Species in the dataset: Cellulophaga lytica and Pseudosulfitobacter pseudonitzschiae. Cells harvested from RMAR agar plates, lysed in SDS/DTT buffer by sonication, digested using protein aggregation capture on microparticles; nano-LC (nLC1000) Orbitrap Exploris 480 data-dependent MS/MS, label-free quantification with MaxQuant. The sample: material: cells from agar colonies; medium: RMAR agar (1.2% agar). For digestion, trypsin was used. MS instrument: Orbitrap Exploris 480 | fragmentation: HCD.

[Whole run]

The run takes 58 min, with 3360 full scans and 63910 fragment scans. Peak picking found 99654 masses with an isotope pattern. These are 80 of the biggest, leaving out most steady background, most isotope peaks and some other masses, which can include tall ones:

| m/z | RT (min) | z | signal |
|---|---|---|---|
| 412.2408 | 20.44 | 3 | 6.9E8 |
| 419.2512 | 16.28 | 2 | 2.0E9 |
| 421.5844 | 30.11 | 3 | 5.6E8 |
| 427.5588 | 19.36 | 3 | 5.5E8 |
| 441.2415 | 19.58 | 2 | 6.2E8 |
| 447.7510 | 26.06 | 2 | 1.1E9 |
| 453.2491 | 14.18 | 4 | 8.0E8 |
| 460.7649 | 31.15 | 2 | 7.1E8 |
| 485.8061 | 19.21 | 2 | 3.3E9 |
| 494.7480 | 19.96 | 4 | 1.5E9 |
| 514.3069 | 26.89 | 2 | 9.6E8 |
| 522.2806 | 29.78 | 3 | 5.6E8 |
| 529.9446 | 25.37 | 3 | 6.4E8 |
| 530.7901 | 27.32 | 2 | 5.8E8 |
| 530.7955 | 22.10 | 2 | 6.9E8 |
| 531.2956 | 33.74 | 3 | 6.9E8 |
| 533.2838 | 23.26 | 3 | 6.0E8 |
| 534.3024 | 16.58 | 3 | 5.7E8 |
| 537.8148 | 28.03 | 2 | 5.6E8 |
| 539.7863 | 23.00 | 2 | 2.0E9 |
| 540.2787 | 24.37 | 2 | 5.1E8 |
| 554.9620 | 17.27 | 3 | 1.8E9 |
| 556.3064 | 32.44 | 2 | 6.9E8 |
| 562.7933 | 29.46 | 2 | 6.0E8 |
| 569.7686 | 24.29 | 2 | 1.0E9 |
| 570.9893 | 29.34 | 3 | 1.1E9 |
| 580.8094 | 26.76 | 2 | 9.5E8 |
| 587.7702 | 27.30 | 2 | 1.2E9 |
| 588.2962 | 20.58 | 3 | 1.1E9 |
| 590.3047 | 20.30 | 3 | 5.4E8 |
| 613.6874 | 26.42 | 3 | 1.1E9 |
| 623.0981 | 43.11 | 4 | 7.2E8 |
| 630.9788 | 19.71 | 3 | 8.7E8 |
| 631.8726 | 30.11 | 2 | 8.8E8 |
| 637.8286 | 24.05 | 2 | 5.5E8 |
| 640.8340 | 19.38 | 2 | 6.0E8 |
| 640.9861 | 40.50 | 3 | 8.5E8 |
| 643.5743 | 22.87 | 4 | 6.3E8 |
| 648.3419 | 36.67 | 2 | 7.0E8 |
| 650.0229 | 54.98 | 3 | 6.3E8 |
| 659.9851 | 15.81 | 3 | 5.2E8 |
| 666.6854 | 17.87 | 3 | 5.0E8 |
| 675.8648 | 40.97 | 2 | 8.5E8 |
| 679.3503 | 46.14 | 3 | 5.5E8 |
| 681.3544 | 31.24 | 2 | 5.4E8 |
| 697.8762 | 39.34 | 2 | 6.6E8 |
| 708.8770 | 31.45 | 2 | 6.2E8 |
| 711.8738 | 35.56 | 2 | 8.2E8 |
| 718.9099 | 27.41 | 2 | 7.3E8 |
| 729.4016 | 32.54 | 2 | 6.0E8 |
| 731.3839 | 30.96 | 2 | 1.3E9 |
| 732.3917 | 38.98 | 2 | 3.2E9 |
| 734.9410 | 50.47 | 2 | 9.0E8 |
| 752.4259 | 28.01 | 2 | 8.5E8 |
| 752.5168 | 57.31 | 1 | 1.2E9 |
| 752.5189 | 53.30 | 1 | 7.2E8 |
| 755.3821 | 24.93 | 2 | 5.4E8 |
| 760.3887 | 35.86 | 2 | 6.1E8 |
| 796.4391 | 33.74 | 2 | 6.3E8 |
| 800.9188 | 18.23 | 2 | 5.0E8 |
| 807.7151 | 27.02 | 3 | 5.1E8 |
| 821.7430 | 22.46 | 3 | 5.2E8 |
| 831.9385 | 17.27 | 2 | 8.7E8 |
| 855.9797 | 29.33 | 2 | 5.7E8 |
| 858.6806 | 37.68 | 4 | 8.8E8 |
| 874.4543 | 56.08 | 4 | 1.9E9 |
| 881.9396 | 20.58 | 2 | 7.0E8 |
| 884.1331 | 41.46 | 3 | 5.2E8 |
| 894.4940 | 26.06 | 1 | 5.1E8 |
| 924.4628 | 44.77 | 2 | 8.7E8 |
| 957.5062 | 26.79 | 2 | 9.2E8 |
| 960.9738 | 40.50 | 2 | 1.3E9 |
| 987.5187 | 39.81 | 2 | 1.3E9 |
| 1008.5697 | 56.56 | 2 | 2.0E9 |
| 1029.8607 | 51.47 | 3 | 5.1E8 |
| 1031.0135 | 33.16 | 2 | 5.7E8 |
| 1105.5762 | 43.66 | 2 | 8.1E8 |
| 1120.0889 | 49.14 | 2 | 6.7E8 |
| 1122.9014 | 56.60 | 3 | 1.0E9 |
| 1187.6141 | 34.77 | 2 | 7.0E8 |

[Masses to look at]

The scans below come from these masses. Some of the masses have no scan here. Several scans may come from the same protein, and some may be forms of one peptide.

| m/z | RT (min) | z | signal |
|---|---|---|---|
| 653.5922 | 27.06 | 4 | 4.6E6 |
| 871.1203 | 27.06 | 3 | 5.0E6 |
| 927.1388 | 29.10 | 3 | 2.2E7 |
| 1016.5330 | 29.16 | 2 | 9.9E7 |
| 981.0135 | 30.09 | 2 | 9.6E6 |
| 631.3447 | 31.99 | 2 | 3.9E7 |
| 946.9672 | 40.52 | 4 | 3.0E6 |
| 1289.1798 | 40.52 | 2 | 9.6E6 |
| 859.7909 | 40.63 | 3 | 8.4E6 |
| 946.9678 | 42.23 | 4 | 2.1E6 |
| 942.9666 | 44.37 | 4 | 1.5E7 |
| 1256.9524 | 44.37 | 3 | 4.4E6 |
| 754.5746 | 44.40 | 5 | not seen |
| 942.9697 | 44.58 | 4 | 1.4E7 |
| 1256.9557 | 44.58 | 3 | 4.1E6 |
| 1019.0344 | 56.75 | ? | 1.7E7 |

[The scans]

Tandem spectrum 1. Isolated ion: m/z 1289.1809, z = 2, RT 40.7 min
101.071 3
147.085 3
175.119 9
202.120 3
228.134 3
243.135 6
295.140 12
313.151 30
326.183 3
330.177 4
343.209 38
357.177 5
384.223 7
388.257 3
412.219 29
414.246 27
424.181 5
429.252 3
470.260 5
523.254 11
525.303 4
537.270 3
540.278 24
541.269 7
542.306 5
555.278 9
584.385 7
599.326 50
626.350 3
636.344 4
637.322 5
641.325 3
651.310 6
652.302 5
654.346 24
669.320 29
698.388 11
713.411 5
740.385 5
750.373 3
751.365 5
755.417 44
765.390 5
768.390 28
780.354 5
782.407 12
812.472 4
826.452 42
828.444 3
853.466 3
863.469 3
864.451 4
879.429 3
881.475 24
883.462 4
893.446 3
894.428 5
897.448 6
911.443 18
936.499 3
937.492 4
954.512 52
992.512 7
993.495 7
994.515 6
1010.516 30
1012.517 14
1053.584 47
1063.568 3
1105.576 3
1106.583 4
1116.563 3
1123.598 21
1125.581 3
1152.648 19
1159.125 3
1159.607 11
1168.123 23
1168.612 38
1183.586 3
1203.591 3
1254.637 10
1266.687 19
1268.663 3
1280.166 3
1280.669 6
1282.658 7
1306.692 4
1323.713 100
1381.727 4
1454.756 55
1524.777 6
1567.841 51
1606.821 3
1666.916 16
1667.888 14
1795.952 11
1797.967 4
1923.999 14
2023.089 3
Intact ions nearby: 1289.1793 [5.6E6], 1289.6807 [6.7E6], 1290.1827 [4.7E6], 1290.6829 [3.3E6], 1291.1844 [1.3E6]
Proposed peptides:
  LEPSQVQEVLMGNVVQAGVGQAPAR - near certain, 99%
Marked peaks:
imm. Q	101.07
y1	175.12
internal QV	228.13
b2	243.14
internal PSQ-H2O	295.14
internal PSQ	313.15
y3-NH3	326.18
y3	343.21
internal VQE	357.18
internal PSQV	412.22
y4	414.25
internal QEVL	470.26
b5-H2O	537.27
internal PSQVQ	540.28
y5	542.31
b5	555.28
y6	599.33
a6	626.35
b6-NH3	637.32
b6	654.35
internal PSQVQE	669.32
y7	698.39
y8	755.42
b7	782.41
y9	826.45
b8-H2O	893.45
b8-NH3	894.43
b8	911.44
y10-NH3	937.49
y10	954.51
b9-H2O	992.51
b9-NH3	993.50
b9	1010.52
y11	1053.58
b10-NH3	1106.58
b10	1123.60
y12	1152.65
y23-NH3 2+	1159.61
y23 2+	1168.12
b11	1254.64
y13	1266.69
prec-H2O 2+	1280.17
prec-NH3 2+	1280.67
y14-NH3	1306.69
y14	1323.71
y15	1454.76
b14	1524.78
y16	1567.84
b15-NH3	1606.82
y17	1666.92
y18	1795.95
y19	1924.00
y20	2023.09

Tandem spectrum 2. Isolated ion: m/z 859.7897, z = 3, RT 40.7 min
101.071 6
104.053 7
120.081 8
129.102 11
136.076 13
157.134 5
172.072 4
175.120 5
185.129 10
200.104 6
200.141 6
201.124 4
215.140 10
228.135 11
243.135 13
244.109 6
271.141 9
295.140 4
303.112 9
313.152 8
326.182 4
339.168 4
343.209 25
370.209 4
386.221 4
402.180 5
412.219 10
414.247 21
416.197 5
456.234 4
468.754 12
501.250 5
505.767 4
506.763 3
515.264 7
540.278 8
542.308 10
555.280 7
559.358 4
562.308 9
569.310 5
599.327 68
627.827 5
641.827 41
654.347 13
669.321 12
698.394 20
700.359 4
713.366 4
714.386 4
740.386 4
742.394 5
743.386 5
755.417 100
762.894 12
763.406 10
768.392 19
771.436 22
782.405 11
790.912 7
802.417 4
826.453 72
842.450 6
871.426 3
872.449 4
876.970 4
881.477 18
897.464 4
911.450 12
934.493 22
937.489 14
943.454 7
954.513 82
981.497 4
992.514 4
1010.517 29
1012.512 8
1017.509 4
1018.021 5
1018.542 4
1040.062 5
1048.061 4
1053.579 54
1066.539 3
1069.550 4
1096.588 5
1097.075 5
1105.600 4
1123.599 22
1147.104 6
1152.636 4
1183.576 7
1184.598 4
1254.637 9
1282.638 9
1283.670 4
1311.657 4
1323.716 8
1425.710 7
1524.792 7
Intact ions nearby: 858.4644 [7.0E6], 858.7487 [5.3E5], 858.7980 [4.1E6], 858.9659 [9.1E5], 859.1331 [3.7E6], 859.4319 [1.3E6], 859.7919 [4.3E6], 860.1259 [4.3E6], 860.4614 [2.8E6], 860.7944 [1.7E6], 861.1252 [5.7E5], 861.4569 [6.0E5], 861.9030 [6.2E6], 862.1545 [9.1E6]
Same neutral mass as scan 1, in a different charge state and at about the same time. Shared peaks include that scan's y5, y6, y7, y8, y9, y10, y11 and y14.
Proposed peptides:
  LEPSQVQEVLMGNVVQAGVGQAPAR - near certain, 99%
Marked peaks:
imm. Q	101.07
imm. M	104.05
internal GN	172.07
y1	175.12
internal QA	200.10
internal QV-CO	200.14
a2	215.14
internal QV	228.14
b2	243.14
internal GNV	271.14
internal PSQ-H2O	295.14
internal MGN	303.11
internal PSQ	313.15
y3-NH3	326.18
y3	343.21
internal GNVV	370.21
internal MGNV	402.18
internal PSQV	412.22
y4	414.25
internal LMGN	416.20
internal PSQVQ	540.28
y5	542.31
b5	555.28
y6	599.33
b6	654.35
internal PSQVQE	669.32
y7	698.39
y8	755.42
b7	782.41
y9	826.45
b8	911.45
y10-NH3	937.49
y10	954.51
b9-H2O	992.51
b9	1010.52
y11	1053.58
b10-H2O	1105.60
b10	1123.60
b11	1254.64
a12	1283.67
b12	1311.66
y14	1323.72
b13	1425.71

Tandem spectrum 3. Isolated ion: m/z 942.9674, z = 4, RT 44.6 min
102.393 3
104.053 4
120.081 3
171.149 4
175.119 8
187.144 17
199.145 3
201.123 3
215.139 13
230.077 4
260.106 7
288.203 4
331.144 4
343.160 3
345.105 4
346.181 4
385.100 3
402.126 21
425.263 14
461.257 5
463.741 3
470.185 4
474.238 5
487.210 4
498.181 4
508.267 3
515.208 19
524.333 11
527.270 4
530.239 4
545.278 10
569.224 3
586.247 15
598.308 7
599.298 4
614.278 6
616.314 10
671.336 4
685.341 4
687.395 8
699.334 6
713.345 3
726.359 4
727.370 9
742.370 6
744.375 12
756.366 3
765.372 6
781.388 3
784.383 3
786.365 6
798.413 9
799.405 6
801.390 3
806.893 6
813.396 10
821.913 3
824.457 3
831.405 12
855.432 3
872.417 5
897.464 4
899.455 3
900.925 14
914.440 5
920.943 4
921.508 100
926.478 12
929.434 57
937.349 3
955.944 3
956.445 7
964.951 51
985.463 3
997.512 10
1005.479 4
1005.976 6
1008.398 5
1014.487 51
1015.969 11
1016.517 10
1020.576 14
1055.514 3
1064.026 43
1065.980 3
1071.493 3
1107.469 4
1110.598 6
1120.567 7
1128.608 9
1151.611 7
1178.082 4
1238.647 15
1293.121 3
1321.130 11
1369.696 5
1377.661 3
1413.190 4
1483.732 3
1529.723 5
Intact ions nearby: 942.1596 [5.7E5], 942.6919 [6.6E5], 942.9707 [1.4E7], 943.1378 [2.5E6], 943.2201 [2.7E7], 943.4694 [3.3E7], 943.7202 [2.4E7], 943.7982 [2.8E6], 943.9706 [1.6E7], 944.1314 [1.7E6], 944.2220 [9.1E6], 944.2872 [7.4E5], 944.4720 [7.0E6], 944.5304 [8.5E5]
Proposed peptides:
  TIMQAAQSIALGDNDIVVAGGMENMSMVPHYVHLR - near certain, 99%
Marked peaks:
imm. M	104.05
internal VV-CO	171.15
y1	175.12
a2	187.14
internal VV	199.15
internal SI	201.12
b2	215.14
internal DN	230.08
internal MQ	260.11
y2	288.20
internal MQA	331.14
internal NDI	343.16
internal DND	345.11
b3	346.18
internal GDND	402.13
y3	425.26
y7 2+	461.26
b4	474.24
y4	524.33
b5-H2O	527.27
b5	545.28
b6-H2O	598.31
b6	616.31
y11 2+	685.34
y5	687.40
b7-H2O	726.36
y12 2+	742.37
b7	744.38
y13 2+	806.89
b8-H2O	813.40
y6	824.46
b8	831.41
y14 2+	872.42
y15 2+	900.93
y7	921.51
b9-H2O	926.48
y16 2+	929.43
y17-H2O 2+	955.94
y17-NH3 2+	956.45
y17 2+	964.95
b10-H2O	997.51
y18-H2O 2+	1005.48
y18-NH3 2+	1005.98
y18 2+	1014.49
y8	1020.58
y19-NH3 2+	1055.51
y19 2+	1064.03
b11-H2O	1110.60
y20 2+	1120.57
b11	1128.61
y9	1151.61
y21 2+	1178.08
y10	1238.65
y24 2+	1321.13
y11	1369.70
y25 2+	1377.66
y26 2+	1413.19
y12	1483.73
b15	1529.72

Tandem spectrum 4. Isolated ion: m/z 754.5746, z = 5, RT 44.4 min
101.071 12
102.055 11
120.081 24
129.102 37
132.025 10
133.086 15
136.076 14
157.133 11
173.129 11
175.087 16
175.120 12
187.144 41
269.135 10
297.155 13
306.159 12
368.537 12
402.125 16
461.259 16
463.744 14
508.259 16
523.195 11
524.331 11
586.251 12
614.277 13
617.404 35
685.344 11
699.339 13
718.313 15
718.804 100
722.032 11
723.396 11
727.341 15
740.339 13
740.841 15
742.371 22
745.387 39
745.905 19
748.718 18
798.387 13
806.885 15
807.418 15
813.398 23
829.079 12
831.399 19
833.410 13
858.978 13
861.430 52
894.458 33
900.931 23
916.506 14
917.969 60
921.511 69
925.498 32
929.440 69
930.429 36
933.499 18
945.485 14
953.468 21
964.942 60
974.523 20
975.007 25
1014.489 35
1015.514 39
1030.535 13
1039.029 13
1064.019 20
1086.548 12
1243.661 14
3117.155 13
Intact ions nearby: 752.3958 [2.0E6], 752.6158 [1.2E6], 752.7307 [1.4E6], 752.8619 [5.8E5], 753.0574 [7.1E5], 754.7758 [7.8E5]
Same neutral mass as scan 3, at another charge and at about the same time. Shared peaks include scan 3's y11 2+, y12 2+, y13 2+, y15 2+, y16 2+, y17 2+, y18 2+ and y19 2+.
Proposed peptides:
  TIMQAAQSIALGDNDIVVAGGMENMSMVPHYVHLR - very likely, 90%
Marked peaks:
imm. Q	101.07
imm. E	102.06
imm. Y	136.08
y1	175.12
a2	187.14
internal GDND	402.13
y7 2+	461.26
y4	524.33
y11 2+	685.34
b7-NH3	727.34
y12 2+	742.37
y13-NH3 2+	798.39
y13 2+	806.89
y6-NH3	807.42
b8-H2O	813.40
b8	831.40
y15 2+	900.93
y7	921.51
y16 2+	929.44
y17 2+	964.94
y18 2+	1014.49
b10	1015.51
y19 2+	1064.02

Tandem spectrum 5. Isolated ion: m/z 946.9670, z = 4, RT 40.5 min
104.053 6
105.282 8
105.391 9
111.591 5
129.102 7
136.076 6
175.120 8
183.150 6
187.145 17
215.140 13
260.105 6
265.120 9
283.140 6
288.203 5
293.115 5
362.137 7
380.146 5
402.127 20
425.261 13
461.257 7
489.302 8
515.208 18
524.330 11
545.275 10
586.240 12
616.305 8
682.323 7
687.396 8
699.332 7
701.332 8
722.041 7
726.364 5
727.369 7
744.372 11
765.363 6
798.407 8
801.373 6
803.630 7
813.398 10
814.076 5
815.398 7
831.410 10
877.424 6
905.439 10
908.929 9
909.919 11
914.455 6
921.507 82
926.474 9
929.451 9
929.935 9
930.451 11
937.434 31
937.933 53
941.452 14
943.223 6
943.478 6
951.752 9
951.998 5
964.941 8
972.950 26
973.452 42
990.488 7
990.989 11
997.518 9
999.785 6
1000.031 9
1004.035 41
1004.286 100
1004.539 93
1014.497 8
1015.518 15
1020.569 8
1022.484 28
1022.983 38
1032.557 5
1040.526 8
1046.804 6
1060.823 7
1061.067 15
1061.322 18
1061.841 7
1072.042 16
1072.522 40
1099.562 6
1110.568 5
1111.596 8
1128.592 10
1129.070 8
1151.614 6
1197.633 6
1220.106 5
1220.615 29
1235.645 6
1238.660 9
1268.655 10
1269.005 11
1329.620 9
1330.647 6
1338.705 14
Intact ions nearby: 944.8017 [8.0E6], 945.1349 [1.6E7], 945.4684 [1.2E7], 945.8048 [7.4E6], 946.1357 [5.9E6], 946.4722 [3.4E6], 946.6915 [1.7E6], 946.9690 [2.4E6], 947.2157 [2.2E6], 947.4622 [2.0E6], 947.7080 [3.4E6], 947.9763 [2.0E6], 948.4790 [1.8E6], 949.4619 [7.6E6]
Relative to scan 3, this peptide measures about 16.00 Da heavier. The peaks in common include scan 3's y3, y4, y5, y7, y7 2+, y8, y9 and y10. Shifted by that mass, divided by the ion's charge: scan 3's y15 2+ to 908.93, y16 2+ to 937.43, y17 2+ to 972.95, y18 2+ to 1022.48.
Proposed peptides:
  TIMQAAQSIALGDNDIVVAGGMENM(+15.99)SMVPHYVHLR - toss-up, 50%
  TIMQAAQSIALGDNDIVVAGGM(+15.99)ENMSMVPHYVHLR - toss-up, 45%
Marked peaks (top candidate):
imm. M	104.05
imm. Y	136.08
y1	175.12
a2	187.15
b2	215.14
y2	288.20
internal GDND	402.13
y3	425.26
y7 2+	461.26
y4	524.33
b5	545.28
b6	616.31
y5	687.40
b7-H2O	726.36
b7	744.37
b8-H2O	813.40
b8	831.41
y15 2+	908.93
y7	921.51
b9-H2O	926.47
y16 2+	937.43
y16 2+ M+1	937.93
y17 2+	972.95
y17 2+ M+1	973.45
y18-CH4SO 2+	990.49
y18-CH4SO 2+ M+1	990.99
b10-H2O	997.52
y28 3+	1014.50
b10	1015.52
y8	1020.57
y18 2+	1022.48
y18 2+ M+1	1022.98
b11-NH3	1111.60
b11	1128.59
y9	1151.61
y10	1238.66

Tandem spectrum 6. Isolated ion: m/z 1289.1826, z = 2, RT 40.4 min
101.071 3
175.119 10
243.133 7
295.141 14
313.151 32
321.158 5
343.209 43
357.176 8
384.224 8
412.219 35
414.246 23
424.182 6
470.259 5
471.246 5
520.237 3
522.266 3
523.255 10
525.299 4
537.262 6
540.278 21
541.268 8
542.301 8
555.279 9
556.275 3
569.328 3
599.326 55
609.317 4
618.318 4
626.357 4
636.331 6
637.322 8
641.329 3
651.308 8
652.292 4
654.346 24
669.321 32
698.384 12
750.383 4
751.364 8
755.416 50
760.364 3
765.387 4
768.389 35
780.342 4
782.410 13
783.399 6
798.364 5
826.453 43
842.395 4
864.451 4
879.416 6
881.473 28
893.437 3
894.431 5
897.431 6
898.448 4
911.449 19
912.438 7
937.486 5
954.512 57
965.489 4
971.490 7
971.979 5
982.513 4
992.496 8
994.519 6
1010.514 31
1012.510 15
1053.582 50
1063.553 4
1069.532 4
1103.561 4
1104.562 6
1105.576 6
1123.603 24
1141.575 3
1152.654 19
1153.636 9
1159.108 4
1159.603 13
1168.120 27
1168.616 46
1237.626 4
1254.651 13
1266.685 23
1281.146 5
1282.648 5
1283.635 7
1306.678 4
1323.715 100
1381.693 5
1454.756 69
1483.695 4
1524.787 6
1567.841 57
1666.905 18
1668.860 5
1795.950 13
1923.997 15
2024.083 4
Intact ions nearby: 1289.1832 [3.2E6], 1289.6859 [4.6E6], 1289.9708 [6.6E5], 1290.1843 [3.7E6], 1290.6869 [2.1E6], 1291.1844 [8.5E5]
The same neutral mass as scan 2, at another charge and at about the same time. Recurring here: scan 2's y4, y5, y6, y8, y9, y10, y11 and y14.
Proposed peptides:
  LEPSQVQEVLMGNVVQAGVGQAPAR - near certain, 99%
Marked peaks:
imm. Q	101.07
y1	175.12
b2	243.13
internal PSQ-H2O	295.14
internal PSQ	313.15
y3	343.21
internal VQE	357.18
internal PSQV	412.22
y4	414.25
internal QEVL	470.26
b5-H2O	537.26
internal PSQVQ	540.28
y5	542.30
b5	555.28
y6	599.33
b6-H2O	636.33
b6-NH3	637.32
b6	654.35
internal PSQVQE	669.32
y8	755.42
b7	782.41
y9	826.45
b8-H2O	893.44
b8	911.45
y10-NH3	937.49
y10	954.51
b9-H2O	992.50
b9	1010.51
y11	1053.58
b10	1123.60
y12	1152.65
y23-H2O 2+	1159.11
y23-NH3 2+	1159.60
y23 2+	1168.12
y23 2+ M+1	1168.62
b11-NH3	1237.63
b11	1254.65
y13	1266.69
y14-NH3	1306.68
y14	1323.72
y15	1454.76
b14	1524.79
y16	1567.84
y17	1666.91
y18	1795.95
y19	1924.00

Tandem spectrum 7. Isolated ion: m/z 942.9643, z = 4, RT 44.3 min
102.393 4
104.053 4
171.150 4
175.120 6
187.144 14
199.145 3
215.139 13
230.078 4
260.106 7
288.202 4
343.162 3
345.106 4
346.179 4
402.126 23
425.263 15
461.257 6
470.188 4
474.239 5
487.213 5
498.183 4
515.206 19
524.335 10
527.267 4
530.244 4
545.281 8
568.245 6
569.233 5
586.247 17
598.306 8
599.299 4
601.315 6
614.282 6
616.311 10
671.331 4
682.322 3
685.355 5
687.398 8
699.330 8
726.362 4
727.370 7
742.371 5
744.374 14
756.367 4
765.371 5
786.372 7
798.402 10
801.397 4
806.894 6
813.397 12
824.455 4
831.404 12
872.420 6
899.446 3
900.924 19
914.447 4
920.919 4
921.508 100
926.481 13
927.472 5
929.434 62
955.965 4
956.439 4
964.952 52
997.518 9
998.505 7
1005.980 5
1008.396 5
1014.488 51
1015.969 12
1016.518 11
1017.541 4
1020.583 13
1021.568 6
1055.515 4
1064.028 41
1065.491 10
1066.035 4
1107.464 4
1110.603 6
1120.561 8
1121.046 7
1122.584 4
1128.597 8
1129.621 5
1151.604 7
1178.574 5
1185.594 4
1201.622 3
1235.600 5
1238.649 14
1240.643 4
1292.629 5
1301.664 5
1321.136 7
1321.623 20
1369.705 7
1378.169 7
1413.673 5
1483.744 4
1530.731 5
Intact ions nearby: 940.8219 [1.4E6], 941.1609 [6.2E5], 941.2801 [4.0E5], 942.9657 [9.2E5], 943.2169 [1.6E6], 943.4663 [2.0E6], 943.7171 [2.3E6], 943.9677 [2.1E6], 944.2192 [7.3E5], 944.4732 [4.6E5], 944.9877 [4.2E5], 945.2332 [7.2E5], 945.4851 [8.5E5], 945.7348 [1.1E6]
The same neutral mass as scan 4, at another charge and at about the same time. The peaks in common include scan 4's y11 2+, y12 2+, y13 2+, y15 2+, y16 2+, y17 2+, y18 2+ and y19 2+.
Proposed peptides:
  TIMQAAQSIALGDNDIVVAGGMENMSMVPHYVHLR - near certain, 99%
Marked peaks:
imm. M	104.05
internal VV-CO	171.15
y1	175.12
a2	187.14
internal VV	199.15
b2	215.14
internal DN	230.08
internal MQ	260.11
y2	288.20
internal NDI	343.16
internal DND	345.11
b3	346.18
internal GDND	402.13
y3	425.26
y7 2+	461.26
b4	474.24
y4	524.34
b5-H2O	527.27
b5	545.28
b6-H2O	598.31
b6	616.31
y11 2+	685.36
y5	687.40
b7-H2O	726.36
y12 2+	742.37
b7	744.37
y13 2+	806.89
b8-H2O	813.40
y6	824.46
b8	831.40
y14 2+	872.42
y15 2+	900.92
y16-NH3 2+	920.92
y7	921.51
b9-H2O	926.48
b9-NH3	927.47
y16 2+	929.43
y17-NH3 2+	956.44
y17 2+	964.95
b10-H2O	997.52
b10-NH3	998.51
y18-NH3 2+	1005.98
y18 2+	1014.49
y8	1020.58
y19-NH3 2+	1055.52
y19 2+	1064.03
b11-H2O	1110.60
y20 2+	1120.56
b11	1128.60
y9	1151.60
y33 3+	1185.59
y10	1238.65
y23 2+	1292.63
y24 2+	1321.14
y11	1369.71
y12	1483.74

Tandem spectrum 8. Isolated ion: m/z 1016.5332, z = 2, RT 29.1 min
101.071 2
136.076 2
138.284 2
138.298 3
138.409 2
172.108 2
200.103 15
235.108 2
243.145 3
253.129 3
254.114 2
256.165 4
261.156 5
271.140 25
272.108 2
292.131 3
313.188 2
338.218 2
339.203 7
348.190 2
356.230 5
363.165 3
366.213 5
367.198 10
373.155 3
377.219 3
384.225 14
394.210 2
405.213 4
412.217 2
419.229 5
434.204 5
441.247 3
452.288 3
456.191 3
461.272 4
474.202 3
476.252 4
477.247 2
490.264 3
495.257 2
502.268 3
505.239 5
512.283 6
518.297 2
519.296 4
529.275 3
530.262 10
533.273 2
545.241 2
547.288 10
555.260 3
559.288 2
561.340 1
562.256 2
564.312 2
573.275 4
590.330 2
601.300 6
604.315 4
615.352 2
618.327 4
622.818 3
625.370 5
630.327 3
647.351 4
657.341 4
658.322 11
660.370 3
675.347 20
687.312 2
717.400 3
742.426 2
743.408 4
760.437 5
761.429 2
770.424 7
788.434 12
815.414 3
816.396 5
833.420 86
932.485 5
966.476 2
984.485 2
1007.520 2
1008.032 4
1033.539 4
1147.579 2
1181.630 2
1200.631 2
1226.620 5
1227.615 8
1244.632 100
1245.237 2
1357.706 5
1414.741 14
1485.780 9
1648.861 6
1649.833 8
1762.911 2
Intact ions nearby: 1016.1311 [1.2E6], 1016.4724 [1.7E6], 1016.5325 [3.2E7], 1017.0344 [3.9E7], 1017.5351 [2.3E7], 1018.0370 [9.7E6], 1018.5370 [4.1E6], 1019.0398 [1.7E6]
Proposed peptides:
  QAAIYAGIPNTVPC[+71.0371]TTVNK - very likely, 90%
Marked peaks:
a1	101.07
imm. Y	136.08
a2	172.11
b2	200.10
internal YA	235.11
a3	243.15
b3-H2O	253.13
b3-NH3	254.11
internal AAI	256.17
y2	261.16
b3	271.14
internal PC[+71.0371]	272.11
internal YAG	292.13
internal AGIP	339.20
internal AIY	348.19
a4	356.23
b4-H2O	366.21
b4-NH3	367.20
internal PC[+71.0371]T	373.16
b4	384.23
internal IYAG	405.21
internal PNTV	412.22
internal AAIY	419.23
y4	461.27
internal PC[+71.0371]TT	474.20
a5	519.30
b5-H2O	529.28
b5-NH3	530.26
b5	547.29
internal PC[+71.0371]TTV	573.28
a6	590.33
b6-NH3	601.30
b6	618.33
y11 2+	622.82
a7	647.35
b7-H2O	657.34
b7-NH3	658.32
b7	675.35
internal PC[+71.0371]TTVN	687.31
a8	760.44
b8-H2O	770.42
b8	788.43
y7-H2O	815.41
y7-NH3	816.40
y7	833.42
y8	932.49
prec-H2O 2+	1007.52
y9	1033.54
y10	1147.58
b12-H2O	1181.63
y11-H2O	1226.62
y11-NH3	1227.62
y11	1244.63
y12	1357.71
y13	1414.74
y14	1485.78

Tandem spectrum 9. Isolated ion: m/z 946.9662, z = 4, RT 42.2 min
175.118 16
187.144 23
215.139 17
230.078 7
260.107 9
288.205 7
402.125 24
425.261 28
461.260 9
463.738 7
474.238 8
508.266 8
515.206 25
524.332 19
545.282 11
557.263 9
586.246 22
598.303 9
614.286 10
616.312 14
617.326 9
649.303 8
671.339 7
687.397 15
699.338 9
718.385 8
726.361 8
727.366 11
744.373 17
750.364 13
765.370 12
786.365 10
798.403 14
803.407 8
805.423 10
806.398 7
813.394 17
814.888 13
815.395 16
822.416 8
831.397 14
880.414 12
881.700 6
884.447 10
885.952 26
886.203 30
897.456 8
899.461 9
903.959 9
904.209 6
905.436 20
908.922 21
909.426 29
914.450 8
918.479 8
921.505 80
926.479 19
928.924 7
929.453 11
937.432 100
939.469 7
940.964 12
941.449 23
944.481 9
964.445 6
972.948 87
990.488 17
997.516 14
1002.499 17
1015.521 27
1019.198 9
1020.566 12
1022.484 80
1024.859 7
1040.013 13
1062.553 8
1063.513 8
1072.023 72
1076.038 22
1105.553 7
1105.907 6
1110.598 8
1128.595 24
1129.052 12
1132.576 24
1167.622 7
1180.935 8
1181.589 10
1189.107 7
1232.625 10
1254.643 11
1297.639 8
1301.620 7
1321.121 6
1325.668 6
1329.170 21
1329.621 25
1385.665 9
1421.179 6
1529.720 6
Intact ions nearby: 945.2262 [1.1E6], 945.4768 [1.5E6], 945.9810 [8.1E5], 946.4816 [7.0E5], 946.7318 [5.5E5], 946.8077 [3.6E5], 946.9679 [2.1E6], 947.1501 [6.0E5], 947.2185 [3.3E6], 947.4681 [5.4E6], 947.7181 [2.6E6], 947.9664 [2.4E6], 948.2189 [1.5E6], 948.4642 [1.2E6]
Against scan 3, this peptide measures about 16.00 Da heavier. The peaks in common include scan 3's y1, y2, y3, y4, y5, y7, y7 2+ and y8. Moved by the same mass, divided by the ion's charge: scan 3's y9 to 1167.62, y10 to 1254.64, y11 to 1385.67, y12 2+ to 750.36, y13 2+ to 814.89.
Proposed peptides:
  TIMQAAQSIALGDNDIVVAGGMENMSM(+15.99)VPHYVHLR - very likely, 95%
  TIMQAAQSIALGDNDIVVAGGMENM(+15.99)SMVPHYVHLR - long shot, 5%
Marked peaks (top candidate):
y1	175.12
a2	187.14
b2	215.14
internal DN	230.08
internal MQ	260.11
y2	288.21
internal GDND	402.13
y3	425.26
y7 2+	461.26
b4	474.24
y4	524.33
b5	545.28
b6-H2O	598.30
b6	616.31
y5	687.40
b7-H2O	726.36
b7	744.37
y12 2+	750.36
a8	803.41
b8-H2O	813.39
y13 2+	814.89
y13 2+ M+1	815.40
b8	831.40
y14 2+	880.41
y16-CH4SO 2+	905.44
y15 2+	908.92
y15 2+ M+1	909.43
y7	921.51
b9-H2O	926.48
y16-NH3 2+	928.92
y16 2+	937.43
b9	944.48
y17-NH3 2+	964.45
y17 2+	972.95
y18-CH4SO 2+	990.49
b10-H2O	997.52
b10	1015.52
y8	1020.57
y18 2+	1022.48
y19-CH4SO 2+	1040.01
y19-NH3 2+	1063.51
y19 2+	1072.02
b11-H2O	1110.60
b11	1128.60
y9	1167.62
y10	1254.64
y11	1385.67
y26 2+	1421.18
b15	1529.72

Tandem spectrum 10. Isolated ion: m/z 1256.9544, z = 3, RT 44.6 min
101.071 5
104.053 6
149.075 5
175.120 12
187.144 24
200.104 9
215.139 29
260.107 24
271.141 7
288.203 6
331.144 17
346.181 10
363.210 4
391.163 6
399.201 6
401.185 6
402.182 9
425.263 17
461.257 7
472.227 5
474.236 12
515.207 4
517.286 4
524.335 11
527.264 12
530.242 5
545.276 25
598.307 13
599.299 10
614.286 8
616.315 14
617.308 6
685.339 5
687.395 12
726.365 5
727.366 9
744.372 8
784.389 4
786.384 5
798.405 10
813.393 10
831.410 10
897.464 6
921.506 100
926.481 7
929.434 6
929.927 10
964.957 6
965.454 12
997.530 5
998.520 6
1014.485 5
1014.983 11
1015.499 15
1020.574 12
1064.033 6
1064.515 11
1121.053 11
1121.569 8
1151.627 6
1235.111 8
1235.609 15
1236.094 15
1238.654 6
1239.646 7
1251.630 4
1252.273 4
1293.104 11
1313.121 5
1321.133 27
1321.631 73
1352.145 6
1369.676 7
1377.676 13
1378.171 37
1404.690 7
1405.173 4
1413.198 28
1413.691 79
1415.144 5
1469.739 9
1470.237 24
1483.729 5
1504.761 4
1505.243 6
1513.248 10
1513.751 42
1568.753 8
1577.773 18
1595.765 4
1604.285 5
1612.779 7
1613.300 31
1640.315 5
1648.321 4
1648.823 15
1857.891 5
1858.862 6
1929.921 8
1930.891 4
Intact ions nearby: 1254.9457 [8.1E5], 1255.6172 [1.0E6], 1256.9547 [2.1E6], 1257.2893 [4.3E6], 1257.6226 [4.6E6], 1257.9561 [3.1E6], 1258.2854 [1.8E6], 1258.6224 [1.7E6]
Same neutral mass as scan 3, at another charge and at about the same time. The peaks in common include scan 3's y12, y16 2+, y17 2+, y18 2+, y19 2+, y24 2+, y25 2+ and y26 2+.
Proposed peptides:
  TIMQAAQSIALGDNDIVVAGGMENMSMVPHYVHLR - near certain, 99%
Marked peaks:
imm. Q	101.07
imm. M	104.05
y1	175.12
a2	187.14
internal QA	200.10
b2	215.14
internal MQ	260.11
internal QAA	271.14
y2	288.20
internal MQA	331.14
b3	346.18
internal QAAQ	399.20
internal MQAA	402.18
y3	425.26
y7 2+	461.26
b4	474.24
a5	517.29
y4	524.34
b5-H2O	527.26
b5	545.28
b6-H2O	598.31
b6	616.32
y11 2+	685.34
y5	687.40
b7-H2O	726.37
b7	744.37
b8-H2O	813.39
b8	831.41
y7	921.51
b9-H2O	926.48
y16 2+	929.43
y16 2+ M+1	929.93
y17 2+	964.96
y17 2+ M+1	965.45
b10-H2O	997.53
y18 2+	1014.49
y18 2+ M+1	1014.98
y8	1020.57
y19 2+	1064.03
y9	1151.63
y22 2+	1235.11
y22 2+ M+1	1235.61
y10	1238.65
y24 2+	1321.13
y24 2+ M+1	1321.63
y11	1369.68
y25 2+	1377.68
y25 2+ M+1	1378.17
y26-NH3 2+	1404.69
y26 2+	1413.20
y26 2+ M+1	1413.69
y27 2+	1469.74
y27 2+ M+1	1470.24
y12	1483.73
y28 2+	1513.25
y29-NH3 2+	1568.75
y13-NH3	1595.77
y30-NH3 2+	1604.29
y13	1612.78
y31 2+	1648.32
y31 2+ M+1	1648.82
y16	1857.89

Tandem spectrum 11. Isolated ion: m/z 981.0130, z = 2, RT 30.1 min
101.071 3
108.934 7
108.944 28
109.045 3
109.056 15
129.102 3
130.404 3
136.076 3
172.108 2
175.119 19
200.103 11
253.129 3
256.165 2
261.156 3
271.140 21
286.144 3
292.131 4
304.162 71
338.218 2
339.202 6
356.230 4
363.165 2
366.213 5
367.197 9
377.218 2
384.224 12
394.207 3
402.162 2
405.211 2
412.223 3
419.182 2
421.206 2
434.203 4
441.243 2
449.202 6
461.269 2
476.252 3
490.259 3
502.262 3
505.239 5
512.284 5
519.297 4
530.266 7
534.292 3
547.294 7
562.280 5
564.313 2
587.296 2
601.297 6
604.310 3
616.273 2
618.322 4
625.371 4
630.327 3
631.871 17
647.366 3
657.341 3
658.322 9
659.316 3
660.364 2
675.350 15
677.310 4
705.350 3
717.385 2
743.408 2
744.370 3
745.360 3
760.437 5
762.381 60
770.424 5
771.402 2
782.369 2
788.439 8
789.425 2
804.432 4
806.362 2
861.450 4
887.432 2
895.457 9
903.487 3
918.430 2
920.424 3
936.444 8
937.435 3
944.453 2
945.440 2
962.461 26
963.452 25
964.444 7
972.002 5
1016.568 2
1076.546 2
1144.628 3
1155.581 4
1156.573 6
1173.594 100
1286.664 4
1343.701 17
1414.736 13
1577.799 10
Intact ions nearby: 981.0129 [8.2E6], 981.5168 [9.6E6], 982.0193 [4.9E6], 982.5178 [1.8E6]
Against scan 8, this peptide measures about 71.04 Da lighter. Shared peaks include that scan's b2, b3, b4, b6, b7, b8, y2 and y4. Moved by the same mass, divided by the ion's charge: that scan's y7 to 762.38, y8 to 861.45, y10 to 1076.55, y11 to 1173.59, y11 2+ to 587.30.
Proposed peptides:
  QAAIYAGIPNTVPCTTVNK - very likely, 90%
Marked peaks:
a1	101.07
y1-H2O	129.10
imm. Y	136.08
a2	172.11
b2	200.10
b3-H2O	253.13
internal AAI	256.17
y2	261.16
b3	271.14
internal YAG	292.13
internal AGIP	339.20
a4	356.23
b4-H2O	366.21
b4-NH3	367.20
b4	384.22
internal IYAG	405.21
y4	461.27
b5-NH3	530.27
y11 2+	587.30
b6-NH3	601.30
internal PCTTVN	616.27
b6	618.32
b7-H2O	657.34
b7-NH3	658.32
b7	675.35
y7-H2O	744.37
y7-NH3	745.36
a8	760.44
y7	762.38
b8-H2O	770.42
b8-NH3	771.40
b8	788.44
y8	861.45
prec-H2O 2+	972.00
y10	1076.55
y11-H2O	1155.58
y11-NH3	1156.57
y11	1173.59
y13	1343.70
y14	1414.74
y15	1577.80

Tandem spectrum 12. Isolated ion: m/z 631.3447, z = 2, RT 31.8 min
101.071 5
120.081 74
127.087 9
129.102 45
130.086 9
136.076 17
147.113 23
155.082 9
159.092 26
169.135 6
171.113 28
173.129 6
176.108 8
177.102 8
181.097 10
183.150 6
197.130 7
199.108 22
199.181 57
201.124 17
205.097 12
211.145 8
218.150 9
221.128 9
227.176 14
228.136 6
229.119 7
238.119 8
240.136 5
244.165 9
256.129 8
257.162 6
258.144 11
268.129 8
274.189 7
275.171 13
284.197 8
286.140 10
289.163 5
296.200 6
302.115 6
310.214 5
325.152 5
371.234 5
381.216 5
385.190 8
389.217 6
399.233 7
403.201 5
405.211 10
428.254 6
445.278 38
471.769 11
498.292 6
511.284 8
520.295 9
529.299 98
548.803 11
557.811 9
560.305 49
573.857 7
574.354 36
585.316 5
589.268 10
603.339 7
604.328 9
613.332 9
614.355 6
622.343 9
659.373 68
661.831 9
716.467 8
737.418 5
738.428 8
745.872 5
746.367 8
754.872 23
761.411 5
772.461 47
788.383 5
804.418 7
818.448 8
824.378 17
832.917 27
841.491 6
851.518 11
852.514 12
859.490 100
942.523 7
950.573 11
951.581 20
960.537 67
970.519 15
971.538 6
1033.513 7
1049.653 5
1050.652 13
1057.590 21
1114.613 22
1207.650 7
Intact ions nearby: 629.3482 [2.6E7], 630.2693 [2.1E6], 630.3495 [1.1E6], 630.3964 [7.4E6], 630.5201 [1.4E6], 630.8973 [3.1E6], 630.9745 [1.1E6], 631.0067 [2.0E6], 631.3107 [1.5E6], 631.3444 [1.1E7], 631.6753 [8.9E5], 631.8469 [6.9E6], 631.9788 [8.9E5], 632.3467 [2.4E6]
Proposed peptides:
  FGPTSLVDGLQK - near certain, 99%
Marked peaks:
imm. Q	101.07
imm. F	120.08
internal GP-CO	127.09
y1-H2O	129.10
y1-NH3	130.09
y1	147.11
internal GP	155.08
internal GL	171.11
internal SL-CO	173.13
a2	177.10
internal PT-H2O	181.10
internal PT	199.11
internal SL	201.12
b2	205.10
internal GPT-H2O	238.12
internal GPT	256.13
y2-H2O	257.16
y2-NH3	258.14
internal PTS-H2O	268.13
y2	275.17
internal PTS	286.14
y3-NH3	371.23
b4-H2O	385.19
b4	403.20
y4-NH3	428.25
y4	445.28
y9-H2O 2+	471.77
internal PTSLV	498.29
y10-H2O 2+	520.30
y10 2+	529.30
y11-H2O 2+	548.80
y11 2+	557.81
y5	560.31
prec-H2O 2+	622.34
y6	659.37
y7	772.46
y8	859.49
y9-H2O	942.52
y9	960.54
y10	1057.59
y11	1114.61

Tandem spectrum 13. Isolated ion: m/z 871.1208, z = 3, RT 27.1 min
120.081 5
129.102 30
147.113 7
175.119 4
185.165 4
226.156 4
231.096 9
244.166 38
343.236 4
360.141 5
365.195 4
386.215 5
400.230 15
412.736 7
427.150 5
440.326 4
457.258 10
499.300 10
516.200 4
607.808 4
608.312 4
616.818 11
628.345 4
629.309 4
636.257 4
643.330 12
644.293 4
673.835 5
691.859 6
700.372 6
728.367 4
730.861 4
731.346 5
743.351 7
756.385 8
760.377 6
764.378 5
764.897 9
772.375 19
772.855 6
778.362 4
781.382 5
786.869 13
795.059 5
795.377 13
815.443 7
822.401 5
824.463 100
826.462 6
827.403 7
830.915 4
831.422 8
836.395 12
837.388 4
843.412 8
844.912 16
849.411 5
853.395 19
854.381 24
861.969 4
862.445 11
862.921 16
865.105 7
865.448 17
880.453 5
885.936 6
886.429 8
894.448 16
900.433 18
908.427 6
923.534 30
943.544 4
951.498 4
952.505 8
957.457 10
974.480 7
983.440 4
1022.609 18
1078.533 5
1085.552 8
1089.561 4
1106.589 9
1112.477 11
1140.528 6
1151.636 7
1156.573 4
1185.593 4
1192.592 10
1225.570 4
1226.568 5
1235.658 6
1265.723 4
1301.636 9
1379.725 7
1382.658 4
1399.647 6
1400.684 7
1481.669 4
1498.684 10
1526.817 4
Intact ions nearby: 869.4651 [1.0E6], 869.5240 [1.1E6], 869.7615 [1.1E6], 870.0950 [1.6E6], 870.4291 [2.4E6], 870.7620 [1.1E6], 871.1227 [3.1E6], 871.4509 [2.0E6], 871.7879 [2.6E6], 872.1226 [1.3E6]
Proposed peptides:
  RSAAAWEQGKFNNEVVPVEVPQR - near certain, 99%
Marked peaks:
imm. F	120.08
y1	175.12
b4	386.22
y3	400.23
y7 2+	412.74
b5	457.26
y4	499.30
b11-H2O 2+	607.81
b11-H2O 2+ M+1	608.31
b11 2+	616.82
y5	628.35
b6	643.33
b12 2+	673.84
b13 2+	730.86
b7	772.38
b14-NH3 2+	786.87
b14 2+	795.38
y7	824.46
b15-NH3 2+	836.40
b15 2+	844.91
prec-NH3 3+	865.45
b16-NH3 2+	885.94
b16 2+	894.45
b8	900.43
y8	923.53
b9	957.46
y9	1022.61
b10	1085.55
y10	1151.64
y12	1379.73

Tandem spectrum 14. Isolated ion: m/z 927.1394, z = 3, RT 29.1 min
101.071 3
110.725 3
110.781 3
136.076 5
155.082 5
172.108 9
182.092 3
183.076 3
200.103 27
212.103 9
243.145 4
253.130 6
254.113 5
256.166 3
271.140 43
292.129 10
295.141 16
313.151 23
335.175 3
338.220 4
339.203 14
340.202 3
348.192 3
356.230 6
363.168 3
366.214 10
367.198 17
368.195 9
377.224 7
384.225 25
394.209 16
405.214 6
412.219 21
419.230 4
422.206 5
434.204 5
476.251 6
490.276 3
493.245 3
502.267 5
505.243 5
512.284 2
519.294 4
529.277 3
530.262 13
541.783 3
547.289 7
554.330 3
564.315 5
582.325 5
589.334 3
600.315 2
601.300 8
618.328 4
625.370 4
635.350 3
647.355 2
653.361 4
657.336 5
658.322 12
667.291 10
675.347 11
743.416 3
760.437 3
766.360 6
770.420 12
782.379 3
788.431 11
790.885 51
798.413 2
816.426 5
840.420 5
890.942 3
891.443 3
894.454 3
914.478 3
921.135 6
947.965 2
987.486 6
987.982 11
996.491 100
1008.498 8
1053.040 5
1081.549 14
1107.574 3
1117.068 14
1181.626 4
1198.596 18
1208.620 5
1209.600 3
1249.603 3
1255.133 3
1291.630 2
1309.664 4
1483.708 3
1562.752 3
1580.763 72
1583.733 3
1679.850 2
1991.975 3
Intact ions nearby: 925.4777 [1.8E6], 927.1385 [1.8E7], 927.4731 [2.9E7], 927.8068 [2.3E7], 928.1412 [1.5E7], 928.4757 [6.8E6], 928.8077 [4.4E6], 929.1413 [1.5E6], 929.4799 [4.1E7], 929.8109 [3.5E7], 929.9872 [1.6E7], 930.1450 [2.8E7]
Relative to scan 8, the neutral mass is about 747.34 Da heavier. Shared peaks include scan 8's b2, b3, b4, b5, b6, b7 and b8. Moved by the same mass, divided by the ion's charge: scan 8's y2 to 1008.50 (y9 here), y4 to 1208.62 (y11 here), y7 to 1580.76 (y14 here), y11 to 1991.98 (y18 here), y11 2+ to 996.49 (y18 2+ here).
Proposed peptides:
  QAAIYAGIPNTVPC[+71.0371]TTVNKVC[+71.0371]ASGMK - very likely, 90%
Marked peaks:
a1	101.07
imm. Y	136.08
a2	172.11
b2-H2O	182.09
b2-NH3	183.08
b2	200.10
internal PN	212.10
a3	243.15
b3-H2O	253.13
b3-NH3	254.11
internal AAI	256.17
b3	271.14
internal YAG	292.13
internal PNT-H2O	295.14
internal PNT	313.15
y3	335.18
internal AGIP	339.20
internal AIY	348.19
a4	356.23
b4-H2O	366.21
b4-NH3	367.20
b4	384.23
internal IYAG	405.21
internal PNTV	412.22
internal AAIY	419.23
y4	422.21
y5	493.25
a5	519.29
b5-H2O	529.28
b5-NH3	530.26
b5	547.29
b6-H2O	600.32
b6-NH3	601.30
b6	618.33
a7	647.36
b7-H2O	657.34
b7-NH3	658.32
y6	667.29
b7	675.35
a8	760.44
y7	766.36
b8-H2O	770.42
y14-NH3 2+	782.38
b8	788.43
y14 2+	790.89
y15 2+	840.42
y16 2+	890.94
y16 2+ M+1	891.44
y8	894.45
prec-H2O 3+	921.14
y17 2+	947.97
y18-H2O 2+	987.49
y18-NH3 2+	987.98
y18 2+	996.49
y9	1008.50
y19 2+	1053.04
y20 2+	1081.55
y10	1107.57
y21 2+	1117.07
b12-H2O	1181.63
y22 2+	1198.60
y11	1208.62
y23 2+	1255.13
y12	1309.66
y13	1483.71
y14-H2O	1562.75
y14	1580.76
y18	1991.98

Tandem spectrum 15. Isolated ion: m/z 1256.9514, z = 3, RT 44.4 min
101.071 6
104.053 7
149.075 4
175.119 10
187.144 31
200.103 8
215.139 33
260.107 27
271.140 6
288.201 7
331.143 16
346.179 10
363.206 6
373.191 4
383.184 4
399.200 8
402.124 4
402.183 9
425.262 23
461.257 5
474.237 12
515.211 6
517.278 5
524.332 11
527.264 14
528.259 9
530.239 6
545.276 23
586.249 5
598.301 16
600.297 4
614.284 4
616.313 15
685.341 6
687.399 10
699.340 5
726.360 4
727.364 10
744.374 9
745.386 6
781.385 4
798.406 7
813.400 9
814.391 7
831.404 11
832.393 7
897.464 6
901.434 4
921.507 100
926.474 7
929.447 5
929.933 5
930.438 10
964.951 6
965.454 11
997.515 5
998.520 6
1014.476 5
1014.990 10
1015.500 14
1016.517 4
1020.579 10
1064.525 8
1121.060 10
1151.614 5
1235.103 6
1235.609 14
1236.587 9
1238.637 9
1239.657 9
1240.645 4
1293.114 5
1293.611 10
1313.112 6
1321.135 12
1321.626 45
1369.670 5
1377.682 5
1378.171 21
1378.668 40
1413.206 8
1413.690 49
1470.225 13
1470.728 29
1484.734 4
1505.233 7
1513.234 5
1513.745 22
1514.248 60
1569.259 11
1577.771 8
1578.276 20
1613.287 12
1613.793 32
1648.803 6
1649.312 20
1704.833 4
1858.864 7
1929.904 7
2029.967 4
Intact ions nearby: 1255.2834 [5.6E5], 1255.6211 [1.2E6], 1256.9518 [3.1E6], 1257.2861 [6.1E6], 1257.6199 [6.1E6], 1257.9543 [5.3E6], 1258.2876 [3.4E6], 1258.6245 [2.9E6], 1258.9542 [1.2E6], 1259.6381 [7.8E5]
The same neutral mass as scan 4, in a different charge state and at about the same time. Shared peaks include scan 4's y1, y4, y7, y7 2+, y11 2+, y16 2+, y17 2+ and y18 2+.
Proposed peptides:
  TIMQAAQSIALGDNDIVVAGGMENMSMVPHYVHLR - near certain, 99%
Marked peaks:
imm. Q	101.07
imm. M	104.05
y1	175.12
a2	187.14
b2	215.14
internal QAA	271.14
y2	288.20
internal MQA	331.14
b3	346.18
internal IMQ	373.19
internal QAAQ	399.20
internal GDND	402.12
internal MQAA	402.18
y3	425.26
y7 2+	461.26
b4	474.24
a5	517.28
y4	524.33
b5-H2O	527.26
b5-NH3	528.26
b5	545.28
b6-H2O	598.30
b6	616.31
y11 2+	685.34
y5	687.40
b7-H2O	726.36
b7	744.37
b8-H2O	813.40
b8-NH3	814.39
b8	831.40
y7	921.51
b9-H2O	926.47
y16 2+	929.45
y17 2+	964.95
y17 2+ M+1	965.45
b10-H2O	997.52
b10-H2O M+1	998.52
y18 2+	1014.48
y8	1020.58
y9	1151.61
y22 2+	1235.10
y22 2+ M+1	1235.61
y10	1238.64
y24 2+	1321.14
y11	1369.67
y25 2+	1377.68
y26 2+	1413.21
y28 2+	1513.23

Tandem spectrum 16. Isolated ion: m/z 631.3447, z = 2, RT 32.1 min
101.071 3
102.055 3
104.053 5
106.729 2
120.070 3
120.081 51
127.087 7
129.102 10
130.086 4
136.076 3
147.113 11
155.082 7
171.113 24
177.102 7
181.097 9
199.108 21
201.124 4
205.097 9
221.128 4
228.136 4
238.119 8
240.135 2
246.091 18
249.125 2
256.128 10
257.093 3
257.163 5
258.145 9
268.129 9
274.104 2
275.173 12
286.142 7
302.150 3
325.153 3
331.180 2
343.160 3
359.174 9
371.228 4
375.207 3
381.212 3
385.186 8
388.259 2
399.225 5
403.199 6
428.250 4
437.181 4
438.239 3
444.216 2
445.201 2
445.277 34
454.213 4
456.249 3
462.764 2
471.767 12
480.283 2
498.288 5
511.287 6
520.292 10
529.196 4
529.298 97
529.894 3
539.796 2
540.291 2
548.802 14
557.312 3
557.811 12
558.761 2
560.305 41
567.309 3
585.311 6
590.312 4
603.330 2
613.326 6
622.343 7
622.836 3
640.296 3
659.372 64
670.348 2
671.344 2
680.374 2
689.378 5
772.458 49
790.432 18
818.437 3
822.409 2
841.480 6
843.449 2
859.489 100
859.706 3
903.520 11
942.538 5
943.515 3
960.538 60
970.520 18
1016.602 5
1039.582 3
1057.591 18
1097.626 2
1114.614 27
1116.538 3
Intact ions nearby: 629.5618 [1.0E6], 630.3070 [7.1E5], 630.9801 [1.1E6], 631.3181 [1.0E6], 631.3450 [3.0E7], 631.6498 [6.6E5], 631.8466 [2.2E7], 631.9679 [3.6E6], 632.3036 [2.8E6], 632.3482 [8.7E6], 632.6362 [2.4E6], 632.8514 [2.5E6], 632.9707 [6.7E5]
Same precursor as scan 12 and at about the same time. Recurring here: that scan's y6, y7, y8, y9, y10, y10 2+, y11 and y11 2+.
Proposed peptides:
  FGPTSLVDGLQK - near certain, 99%
Marked peaks:
imm. Q	101.07
imm. F	120.08
internal GP-CO	127.09
y1-H2O	129.10
y1-NH3	130.09
y1	147.11
internal GP	155.08
internal GL	171.11
a2	177.10
internal PT-H2O	181.10
internal PT	199.11
internal SL	201.12
b2	205.10
internal GPT-H2O	238.12
internal GPT	256.13
y2-H2O	257.16
y2-NH3	258.15
internal PTS-H2O	268.13
y2	275.17
internal PTS	286.14
b3	302.15
internal GPTS	343.16
y3-NH3	371.23
b4-H2O	385.19
y3	388.26
internal PTSL	399.23
b4	403.20
y4-NH3	428.25
y4	445.28
y9-H2O 2+	471.77
y10-H2O 2+	520.29
y10 2+	529.30
y11-H2O 2+	548.80
y11 2+	557.81
y5	560.31
prec-H2O 2+	622.34
prec-NH3 2+	622.84
y6	659.37
y7	772.46
y8-H2O	841.48
y8	859.49
y9-NH3	943.52
y9	960.54
y10-H2O	1039.58
y10	1057.59
y11	1114.61

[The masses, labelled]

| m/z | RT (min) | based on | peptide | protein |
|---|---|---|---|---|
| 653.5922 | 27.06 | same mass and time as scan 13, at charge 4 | RSAAAWEQGKFNNEVVPVEVPQR | acetyl-CoA C-acetyltransferase (F0RHG8) |
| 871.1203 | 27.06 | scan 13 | RSAAAWEQGKFNNEVVPVEVPQR | acetyl-CoA C-acetyltransferase (F0RHG8) |
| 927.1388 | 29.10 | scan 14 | QAAIYAGIPNTVPC[+71.0371]TTVNKVC[+71.0371]ASGMK | acetyl-CoA C-acetyltransferase (F0RHG8) |
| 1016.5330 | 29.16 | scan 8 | QAAIYAGIPNTVPC[+71.0371]TTVNK | acetyl-CoA C-acetyltransferase (F0RHG8) |
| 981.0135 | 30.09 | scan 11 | QAAIYAGIPNTVPCTTVNK | acetyl-CoA C-acetyltransferase (F0RHG8) |
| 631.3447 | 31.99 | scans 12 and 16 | FGPTSLVDGLQK | acetyl-CoA C-acetyltransferase (F0RHG8) |
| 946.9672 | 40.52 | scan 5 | TIMQAAQSIALGDNDIVVAGGMENM(+15.99)SMVPHYVHLR (site uncertain) | acetyl-CoA C-acetyltransferase (F0RHG8) |
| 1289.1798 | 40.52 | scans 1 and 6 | LEPSQVQEVLMGNVVQAGVGQAPAR | acetyl-CoA C-acetyltransferase (F0RHG8) |
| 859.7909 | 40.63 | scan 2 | LEPSQVQEVLMGNVVQAGVGQAPAR | acetyl-CoA C-acetyltransferase (F0RHG8) |
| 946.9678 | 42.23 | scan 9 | TIMQAAQSIALGDNDIVVAGGMENMSM(+15.99)VPHYVHLR (site uncertain) | acetyl-CoA C-acetyltransferase (F0RHG8) |
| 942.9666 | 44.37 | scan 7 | TIMQAAQSIALGDNDIVVAGGMENMSMVPHYVHLR | acetyl-CoA C-acetyltransferase (F0RHG8) |
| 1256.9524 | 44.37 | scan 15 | TIMQAAQSIALGDNDIVVAGGMENMSMVPHYVHLR | acetyl-CoA C-acetyltransferase (F0RHG8) |
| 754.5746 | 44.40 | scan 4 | TIMQAAQSIALGDNDIVVAGGMENMSMVPHYVHLR | acetyl-CoA C-acetyltransferase (F0RHG8) |
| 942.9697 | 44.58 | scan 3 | TIMQAAQSIALGDNDIVVAGGMENMSMVPHYVHLR | acetyl-CoA C-acetyltransferase (F0RHG8) |
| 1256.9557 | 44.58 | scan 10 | TIMQAAQSIALGDNDIVVAGGMENMSMVPHYVHLR | acetyl-CoA C-acetyltransferase (F0RHG8) |
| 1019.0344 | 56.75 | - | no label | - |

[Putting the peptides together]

- Scans 1, 2, 3, 4, 5, 6, 7, 8, 9, 10, 11, 12, 13, 14, 15 and 16: 6 peptides of acetyl-CoA C-acetyltransferase (Celly_2417, F0RHG8). These scans cover residues 43-128, 133-144 and 184-206 of its 391 residues.